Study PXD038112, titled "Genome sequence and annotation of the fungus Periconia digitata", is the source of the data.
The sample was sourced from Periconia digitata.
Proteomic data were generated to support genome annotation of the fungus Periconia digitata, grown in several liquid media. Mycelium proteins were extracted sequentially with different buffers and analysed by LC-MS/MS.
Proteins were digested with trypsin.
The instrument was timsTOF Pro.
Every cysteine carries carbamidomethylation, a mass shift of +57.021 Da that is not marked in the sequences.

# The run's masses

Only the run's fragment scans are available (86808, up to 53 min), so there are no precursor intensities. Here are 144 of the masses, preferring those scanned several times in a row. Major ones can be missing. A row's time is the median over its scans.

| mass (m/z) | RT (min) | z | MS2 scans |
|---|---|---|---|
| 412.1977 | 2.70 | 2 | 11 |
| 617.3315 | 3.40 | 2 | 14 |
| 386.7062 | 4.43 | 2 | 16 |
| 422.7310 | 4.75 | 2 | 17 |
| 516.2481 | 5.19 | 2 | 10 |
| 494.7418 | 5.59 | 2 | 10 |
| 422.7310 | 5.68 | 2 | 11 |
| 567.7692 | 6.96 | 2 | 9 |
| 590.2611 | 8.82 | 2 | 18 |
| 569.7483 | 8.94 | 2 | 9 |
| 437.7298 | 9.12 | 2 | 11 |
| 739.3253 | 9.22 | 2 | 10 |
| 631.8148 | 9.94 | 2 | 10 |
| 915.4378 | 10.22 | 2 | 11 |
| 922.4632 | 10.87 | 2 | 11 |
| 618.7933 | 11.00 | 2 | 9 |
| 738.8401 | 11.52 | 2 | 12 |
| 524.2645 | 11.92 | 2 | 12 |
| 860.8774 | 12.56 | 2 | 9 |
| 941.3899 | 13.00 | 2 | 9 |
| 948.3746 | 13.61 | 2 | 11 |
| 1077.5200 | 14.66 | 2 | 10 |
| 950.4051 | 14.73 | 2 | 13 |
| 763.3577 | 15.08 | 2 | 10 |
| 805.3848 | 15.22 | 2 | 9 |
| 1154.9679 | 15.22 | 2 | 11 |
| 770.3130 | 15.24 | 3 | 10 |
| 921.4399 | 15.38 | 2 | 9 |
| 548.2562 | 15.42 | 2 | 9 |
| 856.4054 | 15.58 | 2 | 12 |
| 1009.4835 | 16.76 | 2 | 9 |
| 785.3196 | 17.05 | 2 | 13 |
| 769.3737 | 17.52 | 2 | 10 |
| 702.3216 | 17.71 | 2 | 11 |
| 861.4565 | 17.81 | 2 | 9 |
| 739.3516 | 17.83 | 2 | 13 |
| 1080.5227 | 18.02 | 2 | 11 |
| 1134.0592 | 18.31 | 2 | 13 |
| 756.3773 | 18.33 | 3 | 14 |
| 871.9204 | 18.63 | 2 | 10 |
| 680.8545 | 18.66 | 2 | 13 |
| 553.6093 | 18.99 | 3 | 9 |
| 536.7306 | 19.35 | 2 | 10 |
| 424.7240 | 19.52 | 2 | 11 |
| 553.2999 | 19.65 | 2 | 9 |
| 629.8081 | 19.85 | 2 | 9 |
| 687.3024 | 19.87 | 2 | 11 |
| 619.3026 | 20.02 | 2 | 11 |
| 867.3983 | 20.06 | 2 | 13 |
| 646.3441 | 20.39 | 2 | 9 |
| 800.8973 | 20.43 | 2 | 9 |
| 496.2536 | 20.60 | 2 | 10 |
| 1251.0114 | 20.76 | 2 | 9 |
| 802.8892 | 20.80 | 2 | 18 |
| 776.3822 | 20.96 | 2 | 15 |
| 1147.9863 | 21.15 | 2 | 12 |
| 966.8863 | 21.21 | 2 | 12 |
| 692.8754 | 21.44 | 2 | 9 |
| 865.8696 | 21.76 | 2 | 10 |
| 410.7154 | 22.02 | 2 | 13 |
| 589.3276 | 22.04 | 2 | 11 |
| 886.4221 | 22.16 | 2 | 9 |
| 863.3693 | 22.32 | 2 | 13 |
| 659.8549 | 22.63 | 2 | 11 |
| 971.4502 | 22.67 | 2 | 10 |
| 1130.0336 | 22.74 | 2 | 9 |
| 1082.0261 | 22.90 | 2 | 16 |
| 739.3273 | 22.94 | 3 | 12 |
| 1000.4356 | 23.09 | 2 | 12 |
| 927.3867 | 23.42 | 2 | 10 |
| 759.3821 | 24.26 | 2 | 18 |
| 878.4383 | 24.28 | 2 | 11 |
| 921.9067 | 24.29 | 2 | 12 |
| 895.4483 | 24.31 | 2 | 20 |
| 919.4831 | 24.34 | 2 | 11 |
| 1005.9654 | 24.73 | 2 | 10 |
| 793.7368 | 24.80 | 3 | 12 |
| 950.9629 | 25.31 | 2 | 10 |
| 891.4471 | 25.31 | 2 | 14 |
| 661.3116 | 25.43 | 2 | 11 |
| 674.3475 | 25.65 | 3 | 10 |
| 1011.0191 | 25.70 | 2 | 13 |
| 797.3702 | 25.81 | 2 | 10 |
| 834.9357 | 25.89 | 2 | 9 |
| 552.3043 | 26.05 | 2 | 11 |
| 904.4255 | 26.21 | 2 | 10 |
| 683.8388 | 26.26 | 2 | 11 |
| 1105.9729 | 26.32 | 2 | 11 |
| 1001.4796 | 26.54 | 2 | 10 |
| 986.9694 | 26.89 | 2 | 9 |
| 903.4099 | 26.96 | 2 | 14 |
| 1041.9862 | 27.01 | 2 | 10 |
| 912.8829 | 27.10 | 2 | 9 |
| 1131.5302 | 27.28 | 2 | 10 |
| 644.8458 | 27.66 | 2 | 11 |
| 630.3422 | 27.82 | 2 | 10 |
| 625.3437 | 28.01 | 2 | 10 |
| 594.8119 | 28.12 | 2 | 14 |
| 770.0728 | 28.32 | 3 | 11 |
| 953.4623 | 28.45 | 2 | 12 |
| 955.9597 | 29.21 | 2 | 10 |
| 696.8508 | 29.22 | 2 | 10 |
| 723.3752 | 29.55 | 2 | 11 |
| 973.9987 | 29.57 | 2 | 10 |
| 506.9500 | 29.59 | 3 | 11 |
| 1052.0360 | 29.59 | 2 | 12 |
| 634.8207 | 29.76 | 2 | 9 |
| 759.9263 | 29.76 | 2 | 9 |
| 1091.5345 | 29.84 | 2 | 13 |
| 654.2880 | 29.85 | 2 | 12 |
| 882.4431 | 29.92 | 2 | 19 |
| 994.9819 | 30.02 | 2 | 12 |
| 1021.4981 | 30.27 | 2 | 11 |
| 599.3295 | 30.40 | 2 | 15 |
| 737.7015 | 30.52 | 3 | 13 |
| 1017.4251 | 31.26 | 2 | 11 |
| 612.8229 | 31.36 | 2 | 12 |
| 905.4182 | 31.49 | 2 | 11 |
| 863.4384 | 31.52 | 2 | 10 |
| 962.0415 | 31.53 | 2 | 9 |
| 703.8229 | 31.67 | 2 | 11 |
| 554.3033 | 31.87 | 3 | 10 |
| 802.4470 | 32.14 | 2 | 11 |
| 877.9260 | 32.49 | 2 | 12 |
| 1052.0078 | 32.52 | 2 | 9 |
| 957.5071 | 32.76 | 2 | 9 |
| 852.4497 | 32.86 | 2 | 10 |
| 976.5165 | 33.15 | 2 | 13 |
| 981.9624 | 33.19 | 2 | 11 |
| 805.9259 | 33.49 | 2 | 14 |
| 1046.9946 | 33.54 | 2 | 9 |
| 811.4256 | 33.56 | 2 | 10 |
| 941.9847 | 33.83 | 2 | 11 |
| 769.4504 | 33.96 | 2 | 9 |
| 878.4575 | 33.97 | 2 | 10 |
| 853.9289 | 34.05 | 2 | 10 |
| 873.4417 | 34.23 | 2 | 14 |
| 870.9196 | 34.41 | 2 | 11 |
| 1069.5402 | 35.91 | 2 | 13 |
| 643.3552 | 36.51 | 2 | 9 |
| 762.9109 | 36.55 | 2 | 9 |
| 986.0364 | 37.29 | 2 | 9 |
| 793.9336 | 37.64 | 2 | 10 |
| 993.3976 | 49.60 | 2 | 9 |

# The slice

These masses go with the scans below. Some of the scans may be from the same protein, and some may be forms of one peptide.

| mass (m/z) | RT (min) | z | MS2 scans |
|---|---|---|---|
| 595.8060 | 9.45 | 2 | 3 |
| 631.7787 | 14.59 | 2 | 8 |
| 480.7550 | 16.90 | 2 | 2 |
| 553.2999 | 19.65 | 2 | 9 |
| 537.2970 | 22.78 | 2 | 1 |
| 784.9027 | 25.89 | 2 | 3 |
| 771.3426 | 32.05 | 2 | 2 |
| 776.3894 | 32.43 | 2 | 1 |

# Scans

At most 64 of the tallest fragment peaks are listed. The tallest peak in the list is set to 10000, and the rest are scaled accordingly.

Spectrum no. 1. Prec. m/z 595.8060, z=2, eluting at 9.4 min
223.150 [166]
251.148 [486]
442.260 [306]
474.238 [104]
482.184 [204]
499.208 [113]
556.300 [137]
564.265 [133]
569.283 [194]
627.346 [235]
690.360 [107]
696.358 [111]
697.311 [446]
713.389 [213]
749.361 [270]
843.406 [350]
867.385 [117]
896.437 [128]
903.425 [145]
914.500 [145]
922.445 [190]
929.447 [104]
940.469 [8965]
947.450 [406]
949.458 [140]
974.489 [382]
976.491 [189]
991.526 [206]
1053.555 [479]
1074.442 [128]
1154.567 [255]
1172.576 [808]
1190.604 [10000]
Annotation: 223.150 [a(2)], 251.148 [b(2)], 442.260 [y(4)], 474.238 [b(9)++], 499.208 [PSEAN internal], 556.300 [y(5)], 564.265 [b(5)], 627.346 [y(6)], 749.361 [b(7)], 843.406 [y(8)], 922.445 [y(9)-H2O], 929.447 [b(9)-H2O], 940.469 [y(9)], 947.450 [b(9)], 1053.555 [y(10)], 1190.604 [precursor]
Likeliest peptide: HLPSEANPTPK
Certainty: 0.99
Competing matches: none

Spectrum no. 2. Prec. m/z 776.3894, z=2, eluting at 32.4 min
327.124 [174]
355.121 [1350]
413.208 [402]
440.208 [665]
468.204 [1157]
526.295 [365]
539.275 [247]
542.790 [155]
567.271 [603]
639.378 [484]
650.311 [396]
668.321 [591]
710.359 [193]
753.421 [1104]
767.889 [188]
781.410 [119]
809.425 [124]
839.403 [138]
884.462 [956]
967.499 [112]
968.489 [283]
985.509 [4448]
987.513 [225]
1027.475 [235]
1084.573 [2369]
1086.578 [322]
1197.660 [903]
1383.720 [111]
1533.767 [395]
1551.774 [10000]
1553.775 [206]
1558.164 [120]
Annotation: 355.121 [b(4)], 413.208 [y(3)], 440.208 [a(5)], 468.204 [b(5)], 526.295 [y(4)], 539.275 [a(6)], 542.790 [y(9)++], 567.271 [b(6)], 639.378 [y(5)], 650.311 [b(7)-H2O], 668.321 [b(7)], 753.421 [y(6)], 884.462 [y(7)], 967.499 [y(8)-H2O], 968.489 [y(8)-NH3], 985.509 [y(8)], 1084.573 [y(9)], 1197.660 [y(10)], 1383.720 [y(12)], 1551.774 [precursor]
Likeliest peptide: AN[-17.0265]GEIVTMNLIHEK
Certainty: 0.75
Competing matches: none

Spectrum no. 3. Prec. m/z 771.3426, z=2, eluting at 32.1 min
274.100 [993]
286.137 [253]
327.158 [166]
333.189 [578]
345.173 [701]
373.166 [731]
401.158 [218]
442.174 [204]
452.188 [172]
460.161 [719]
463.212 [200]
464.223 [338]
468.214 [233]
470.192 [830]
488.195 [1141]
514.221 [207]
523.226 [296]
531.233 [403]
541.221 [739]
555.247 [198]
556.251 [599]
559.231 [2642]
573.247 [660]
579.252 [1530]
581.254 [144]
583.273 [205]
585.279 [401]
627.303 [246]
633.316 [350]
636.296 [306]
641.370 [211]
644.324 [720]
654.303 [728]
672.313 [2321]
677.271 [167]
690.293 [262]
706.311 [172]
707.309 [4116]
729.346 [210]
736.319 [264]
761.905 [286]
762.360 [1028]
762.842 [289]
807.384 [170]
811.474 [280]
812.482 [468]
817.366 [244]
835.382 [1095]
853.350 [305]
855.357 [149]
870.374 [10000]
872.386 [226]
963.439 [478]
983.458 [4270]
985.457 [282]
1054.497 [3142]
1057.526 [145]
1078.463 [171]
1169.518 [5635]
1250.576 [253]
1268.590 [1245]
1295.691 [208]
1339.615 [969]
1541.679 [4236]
Annotation: 274.100 [b(3)], 286.137 [DAV internal], 333.189 [y(3)], 345.173 [a(4)], 373.166 [b(4)], 464.223 [y(4)], 470.192 [b(5)-H2O], 488.195 [b(5)], 541.221 [b(6)-H2O], 559.231 [b(6)], 579.252 [y(5)], 644.324 [a(7)], 654.303 [b(7)-H2O], 672.313 [b(7)], 690.293 [y(6)-NH3], 707.309 [y(6)], 762.842 [precursor-NH3++], 807.384 [a(8)], 817.366 [b(8)-H2O], 835.382 [b(8)], 853.350 [y(7)-NH3], 870.374 [y(7)], 963.439 [b(9)], 983.458 [y(8)], 1054.497 [y(9)], 1078.463 [b(10)], 1169.518 [y(10)], 1250.576 [y(11)-H2O], 1268.590 [y(11)], 1339.615 [y(12)], 1541.679 [precursor]
Likeliest peptide: SDAVDALYQDMSAR
Certainty: 0.99
Competing matches: none

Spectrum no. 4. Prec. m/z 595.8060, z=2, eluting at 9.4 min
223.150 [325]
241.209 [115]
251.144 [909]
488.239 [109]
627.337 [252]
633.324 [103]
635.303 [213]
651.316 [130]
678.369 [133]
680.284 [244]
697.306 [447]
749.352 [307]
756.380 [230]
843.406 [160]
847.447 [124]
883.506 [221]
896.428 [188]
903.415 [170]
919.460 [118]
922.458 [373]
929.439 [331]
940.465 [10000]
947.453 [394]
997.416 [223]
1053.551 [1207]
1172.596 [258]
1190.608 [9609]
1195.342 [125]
The same precursor as scan 1 and at about the same time. Recurring here: that scan's b(2), b(7), b(9), y(6), y(8), y(9) and y(10).
Annotation: 223.150 [a(2)], 251.144 [b(2)], 627.337 [y(6)], 635.303 [b(6)], 749.352 [b(7)], 756.380 [y(7)], 843.406 [y(8)], 919.460 [a(9)], 922.458 [y(9)-H2O], 929.439 [b(9)-H2O], 940.465 [y(9)], 947.453 [b(9)], 1053.551 [y(10)], 1190.608 [precursor]
Likeliest peptide: HLPSEANPTPK
Certainty: 0.99
Competing matches: none

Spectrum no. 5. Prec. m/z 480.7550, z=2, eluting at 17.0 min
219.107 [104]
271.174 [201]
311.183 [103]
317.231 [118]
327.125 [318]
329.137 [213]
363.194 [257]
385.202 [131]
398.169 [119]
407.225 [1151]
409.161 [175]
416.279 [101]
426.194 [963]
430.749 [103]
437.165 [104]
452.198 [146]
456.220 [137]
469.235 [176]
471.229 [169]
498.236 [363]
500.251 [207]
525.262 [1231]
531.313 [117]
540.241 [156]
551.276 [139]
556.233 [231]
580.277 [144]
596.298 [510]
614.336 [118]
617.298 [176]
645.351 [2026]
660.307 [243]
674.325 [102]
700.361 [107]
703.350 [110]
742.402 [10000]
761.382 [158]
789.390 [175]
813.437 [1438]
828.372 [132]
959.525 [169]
Annotation: 219.107 [b(2)], 327.125 [PND internal], 363.194 [y(7)-NH3++], 385.202 [DVVA internal], 407.225 [y(8)++], 416.279 [y(4)], 426.194 [PNDV internal], 525.262 [PNDVV internal], 531.313 [y(5)], 596.298 [PNDVVA internal], 645.351 [y(6)], 742.402 [y(7)], 813.437 [y(8)]
Likeliest peptide: FAPNDVVAK
Certainty: 0.99
Competing matches: none

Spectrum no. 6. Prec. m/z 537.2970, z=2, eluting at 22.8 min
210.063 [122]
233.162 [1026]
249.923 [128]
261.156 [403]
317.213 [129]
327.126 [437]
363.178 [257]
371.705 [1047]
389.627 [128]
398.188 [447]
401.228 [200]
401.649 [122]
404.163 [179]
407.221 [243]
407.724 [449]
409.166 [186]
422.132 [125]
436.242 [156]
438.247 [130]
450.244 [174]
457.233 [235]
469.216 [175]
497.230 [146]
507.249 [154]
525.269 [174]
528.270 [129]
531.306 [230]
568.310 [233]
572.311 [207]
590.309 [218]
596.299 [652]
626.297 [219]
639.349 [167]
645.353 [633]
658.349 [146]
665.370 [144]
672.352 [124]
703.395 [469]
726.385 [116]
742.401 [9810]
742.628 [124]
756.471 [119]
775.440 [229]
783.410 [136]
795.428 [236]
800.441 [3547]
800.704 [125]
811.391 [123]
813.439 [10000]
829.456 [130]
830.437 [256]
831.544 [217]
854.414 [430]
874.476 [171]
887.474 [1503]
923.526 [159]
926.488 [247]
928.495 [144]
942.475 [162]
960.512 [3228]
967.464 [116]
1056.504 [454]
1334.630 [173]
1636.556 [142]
Against scan 5, this peptide measures about 113.08 Da heavier. The peaks in common include that scan's y(5), y(6), y(7), y(8) and y(8)++.
Annotation: 233.162 [a(2)], 261.156 [b(2)], 317.213 [y(3)], 327.126 [PND internal], 371.705 [y(7)++], 407.221 [y(8)++], 525.269 [b(5)-H2O], 531.306 [y(5)], 596.299 [PNDVVA internal], 645.353 [y(6)], 742.401 [y(7)], 795.428 [y(8)-H2O], 813.439 [y(8)], 942.475 [y(9)-H2O], 960.512 [y(9)]
Likeliest peptide: IFAPNDVVAK
Certainty: 0.99
Competing matches: none

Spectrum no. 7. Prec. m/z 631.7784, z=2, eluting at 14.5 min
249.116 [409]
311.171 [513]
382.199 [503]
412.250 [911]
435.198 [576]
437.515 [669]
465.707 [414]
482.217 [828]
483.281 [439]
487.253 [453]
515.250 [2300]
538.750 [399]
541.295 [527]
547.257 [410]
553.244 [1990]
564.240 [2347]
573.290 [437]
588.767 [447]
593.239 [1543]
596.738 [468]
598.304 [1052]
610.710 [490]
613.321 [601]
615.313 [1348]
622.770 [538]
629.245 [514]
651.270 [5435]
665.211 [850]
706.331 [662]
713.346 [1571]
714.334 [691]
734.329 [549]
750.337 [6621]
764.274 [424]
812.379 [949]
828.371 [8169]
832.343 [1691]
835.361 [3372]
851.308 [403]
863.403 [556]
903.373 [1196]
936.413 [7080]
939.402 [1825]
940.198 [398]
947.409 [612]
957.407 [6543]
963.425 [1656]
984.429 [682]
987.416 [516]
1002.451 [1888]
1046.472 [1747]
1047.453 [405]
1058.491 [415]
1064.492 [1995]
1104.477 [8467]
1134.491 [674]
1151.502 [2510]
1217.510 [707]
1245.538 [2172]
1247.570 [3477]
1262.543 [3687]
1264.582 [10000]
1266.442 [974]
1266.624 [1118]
Annotation: 412.250 [y(4)], 622.770 [precursor-H2O++], 713.346 [y(7)], 828.371 [y(8)], 851.308 [b(8)], 939.402 [y(9)-H2O], 957.407 [y(9)], 1104.477 [y(10)], 1262.543 [precursor]
Likeliest peptide: SAFEDDDAPAPK
Certainty: 0.90
Competing matches: none

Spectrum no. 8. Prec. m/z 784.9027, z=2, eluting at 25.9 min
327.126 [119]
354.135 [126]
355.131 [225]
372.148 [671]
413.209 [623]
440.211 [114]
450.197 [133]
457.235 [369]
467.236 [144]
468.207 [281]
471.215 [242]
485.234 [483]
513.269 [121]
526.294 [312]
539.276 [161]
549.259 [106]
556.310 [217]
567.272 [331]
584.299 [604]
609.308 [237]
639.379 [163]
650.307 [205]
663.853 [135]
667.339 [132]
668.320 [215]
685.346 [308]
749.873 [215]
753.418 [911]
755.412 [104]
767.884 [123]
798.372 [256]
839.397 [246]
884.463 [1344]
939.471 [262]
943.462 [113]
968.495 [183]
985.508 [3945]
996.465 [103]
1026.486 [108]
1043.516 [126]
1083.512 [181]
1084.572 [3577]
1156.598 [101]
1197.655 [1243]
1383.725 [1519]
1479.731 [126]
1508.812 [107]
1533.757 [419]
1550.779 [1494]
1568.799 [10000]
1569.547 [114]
Annotation: 354.135 [b(4)-H2O], 372.148 [b(4)], 413.209 [y(3)], 457.235 [a(5)], 468.207 [b(5)-NH3], 485.234 [b(5)], 526.294 [y(4)], 567.272 [b(6)-NH3], 584.299 [b(6)], 639.379 [y(5)], 663.853 [y(11)++], 667.339 [b(7)-H2O], 668.320 [b(7)-NH3], 685.346 [b(7)], 753.418 [y(6)], 798.372 [b(8)-H2O], 884.463 [y(7)], 985.508 [y(8)], 1026.486 [b(10)-NH3], 1043.516 [b(10)], 1084.572 [y(9)], 1156.598 [b(11)], 1197.655 [y(10)], 1383.725 [y(12)], 1568.799 [precursor]
Likeliest peptide: ANGEIVTMNLIHEK
Certainty: 0.99
Competing matches: none

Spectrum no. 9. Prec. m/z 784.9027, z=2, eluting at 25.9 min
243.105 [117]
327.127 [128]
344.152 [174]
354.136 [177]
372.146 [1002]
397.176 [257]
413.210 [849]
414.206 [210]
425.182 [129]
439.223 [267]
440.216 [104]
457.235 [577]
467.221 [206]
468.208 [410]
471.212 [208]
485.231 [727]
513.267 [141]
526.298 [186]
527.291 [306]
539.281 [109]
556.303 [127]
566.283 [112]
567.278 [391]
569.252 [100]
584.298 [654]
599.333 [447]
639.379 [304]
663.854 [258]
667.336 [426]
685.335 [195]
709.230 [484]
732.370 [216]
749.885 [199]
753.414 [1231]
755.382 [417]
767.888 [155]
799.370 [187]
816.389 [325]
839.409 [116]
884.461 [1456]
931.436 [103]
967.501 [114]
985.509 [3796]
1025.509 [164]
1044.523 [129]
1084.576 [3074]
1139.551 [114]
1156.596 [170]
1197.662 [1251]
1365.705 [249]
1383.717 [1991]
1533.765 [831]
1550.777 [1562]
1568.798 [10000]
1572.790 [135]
Same precursor as scan 8 and at about the same time. The peaks in common include that scan's y(5), y(6), y(7), y(8), y(9), y(10), y(11)++ and y(12).
Annotation: 243.105 [b(3)], 344.152 [a(4)], 354.136 [b(4)-H2O], 372.146 [b(4)], 413.210 [y(3)], 457.235 [a(5)], 467.221 [b(5)-H2O], 468.208 [b(5)-NH3], 485.231 [b(5)], 526.298 [y(4)], 556.303 [a(6)], 566.283 [b(6)-H2O], 567.278 [b(6)-NH3], 584.298 [b(6)], 599.333 [y(10)++], 639.379 [y(5)], 663.854 [y(11)++], 667.336 [b(7)-H2O], 685.335 [b(7)], 753.414 [y(6)], 799.370 [b(8)-NH3], 816.389 [b(8)], 884.461 [y(7)], 967.501 [y(8)-H2O], 985.509 [y(8)], 1025.509 [b(10)-H2O], 1084.576 [y(9)], 1139.551 [b(11)-NH3], 1156.596 [b(11)], 1197.662 [y(10)], 1365.705 [y(12)-H2O], 1383.717 [y(12)], 1568.798 [precursor]
Likeliest peptide: ANGEIVTMNLIHEK
Certainty: 0.99
Competing matches: none

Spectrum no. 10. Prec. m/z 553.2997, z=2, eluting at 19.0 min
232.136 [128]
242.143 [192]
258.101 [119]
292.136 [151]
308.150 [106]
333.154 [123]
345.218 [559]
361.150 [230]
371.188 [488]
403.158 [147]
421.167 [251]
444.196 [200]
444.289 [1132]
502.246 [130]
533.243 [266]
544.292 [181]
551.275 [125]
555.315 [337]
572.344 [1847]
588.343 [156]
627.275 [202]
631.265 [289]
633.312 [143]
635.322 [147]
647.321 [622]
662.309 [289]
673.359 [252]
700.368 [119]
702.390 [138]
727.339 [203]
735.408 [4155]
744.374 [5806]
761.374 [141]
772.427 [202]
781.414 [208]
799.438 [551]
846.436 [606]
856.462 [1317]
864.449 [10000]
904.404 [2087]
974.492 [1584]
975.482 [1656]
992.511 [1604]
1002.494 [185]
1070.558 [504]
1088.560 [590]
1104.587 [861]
Annotation: 232.136 [y(2)], 242.143 [b(2)], 345.218 [y(3)], 371.188 [b(3)], 403.158 [QEY-H2O internal], 421.167 [QEY internal], 444.289 [y(4)], 544.292 [precursor-H2O++], 555.315 [y(5)-NH3], 572.344 [y(5)], 662.309 [b(5)], 735.408 [y(6)], 761.374 [b(6)], 846.436 [y(7)-H2O], 864.449 [y(7)], 974.492 [y(8)-H2O], 975.482 [y(8)-NH3], 992.511 [y(8)]
Likeliest peptide: LQEYQVIGR
Certainty: 0.99
Competing matches: none
Apparently also in the isolation window: SLCPGGWTAR/2 at m/z 552.76, with 361.150 [b(3)], 647.321 [y(6)], 744.374 [y(7)], 904.404 [y(8)]

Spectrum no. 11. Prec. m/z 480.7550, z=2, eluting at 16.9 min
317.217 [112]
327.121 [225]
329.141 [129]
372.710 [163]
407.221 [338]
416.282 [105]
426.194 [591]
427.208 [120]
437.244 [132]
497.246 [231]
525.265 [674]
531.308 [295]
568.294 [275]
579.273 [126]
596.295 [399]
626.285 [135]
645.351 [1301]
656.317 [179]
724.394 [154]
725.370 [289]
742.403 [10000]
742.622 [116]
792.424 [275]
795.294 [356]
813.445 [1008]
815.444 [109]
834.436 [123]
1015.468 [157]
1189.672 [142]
Same precursor as scan 5 and at about the same time. The peaks in common include that scan's y(4), y(5), y(6), y(7), y(8) and y(8)++.
Annotation: 317.217 [y(3)], 329.141 [NDV internal], 407.221 [y(8)++], 416.282 [y(4)], 426.194 [PNDV internal], 525.265 [PNDVV internal], 531.308 [y(5)], 596.295 [PNDVVA internal], 626.285 [b(6)-H2O], 645.351 [y(6)], 724.394 [y(7)-H2O], 725.370 [y(7)-NH3], 742.403 [y(7)], 813.445 [y(8)]
Likeliest peptide: FAPNDVVAK
Certainty: 0.99
Competing matches: none

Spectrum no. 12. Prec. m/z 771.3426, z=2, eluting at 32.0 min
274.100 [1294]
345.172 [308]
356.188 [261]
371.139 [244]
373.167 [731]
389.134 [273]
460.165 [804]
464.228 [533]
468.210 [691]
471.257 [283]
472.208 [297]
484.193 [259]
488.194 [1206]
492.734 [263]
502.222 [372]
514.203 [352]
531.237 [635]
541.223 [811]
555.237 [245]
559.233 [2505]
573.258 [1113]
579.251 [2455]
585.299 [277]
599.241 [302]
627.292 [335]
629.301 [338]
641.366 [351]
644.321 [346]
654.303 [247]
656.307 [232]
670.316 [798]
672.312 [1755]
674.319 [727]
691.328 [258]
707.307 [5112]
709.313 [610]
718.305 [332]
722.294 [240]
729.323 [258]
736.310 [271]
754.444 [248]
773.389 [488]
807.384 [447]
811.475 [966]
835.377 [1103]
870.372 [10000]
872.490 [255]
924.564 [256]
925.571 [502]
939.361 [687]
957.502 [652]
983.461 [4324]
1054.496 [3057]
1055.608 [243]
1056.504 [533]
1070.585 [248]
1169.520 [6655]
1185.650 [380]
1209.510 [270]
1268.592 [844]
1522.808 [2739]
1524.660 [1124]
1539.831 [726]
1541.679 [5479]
Same precursor as scan 3 and at about the same time. The peaks in common include scan 3's y(4), y(5), y(6), y(7), y(8), y(9), y(10) and y(11).
Annotation: 274.100 [b(3)], 345.172 [a(4)], 373.167 [b(4)], 464.228 [y(4)], 488.194 [b(5)], 531.237 [a(6)], 541.223 [b(6)-H2O], 559.233 [b(6)], 579.251 [y(5)], 644.321 [a(7)], 654.303 [b(7)-H2O], 670.316 [y(12)++], 672.312 [b(7)], 707.307 [y(6)], 807.384 [a(8)], 835.377 [b(8)], 870.372 [y(7)], 983.461 [y(8)], 1054.496 [y(9)], 1169.520 [y(10)], 1209.510 [b(11)], 1268.592 [y(11)], 1541.679 [precursor]
Likeliest peptide: SDAVDALYQDMSAR
Certainty: 0.99
Competing matches: none

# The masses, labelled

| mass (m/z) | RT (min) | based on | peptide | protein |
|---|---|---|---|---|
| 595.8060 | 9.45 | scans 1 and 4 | HLPSEANPTPK | Large ribosomal subunit protein eL20 domain-containing protein (A0A9W4UMW8) |
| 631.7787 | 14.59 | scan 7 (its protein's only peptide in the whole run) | SAFEDDDAPAPK | Uncharacterized protein (A0A9W4XYZ9) (rests on one peptide) |
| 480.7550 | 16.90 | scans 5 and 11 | FAPNDVVAK | Large ribosomal subunit protein eL20 domain-containing protein (A0A9W4UMW8) |
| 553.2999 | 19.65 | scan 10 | LQEYQVIGR | Large ribosomal subunit protein eL20 domain-containing protein (A0A9W4UMW8) |
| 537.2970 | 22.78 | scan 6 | IFAPNDVVAK | Large ribosomal subunit protein eL20 domain-containing protein (A0A9W4UMW8) |
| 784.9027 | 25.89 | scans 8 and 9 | ANGEIVTMNLIHEK | Large ribosomal subunit protein eL20 domain-containing protein (A0A9W4UMW8) |
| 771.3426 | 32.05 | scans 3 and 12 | SDAVDALYQDMSAR | Large ribosomal subunit protein eL20 domain-containing protein (A0A9W4UMW8) |
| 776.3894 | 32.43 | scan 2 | AN[-17.0265]GEIVTMNLIHEK (uncertain) | Large ribosomal subunit protein eL20 domain-containing protein (A0A9W4UMW8), if the peptide is right |

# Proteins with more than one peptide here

- Scans 1, 3, 4, 5, 6, 8, 9, 10, 11 and 12: 6 peptides of Large ribosomal subunit protein eL20 domain-containing protein (PDIGIT_LOCUS12801, A0A9W4UMW8). These scans cover residues 72-91, 97-106, 122-135 and 168-181 of its 242 residues. Scan 2 may belong here too.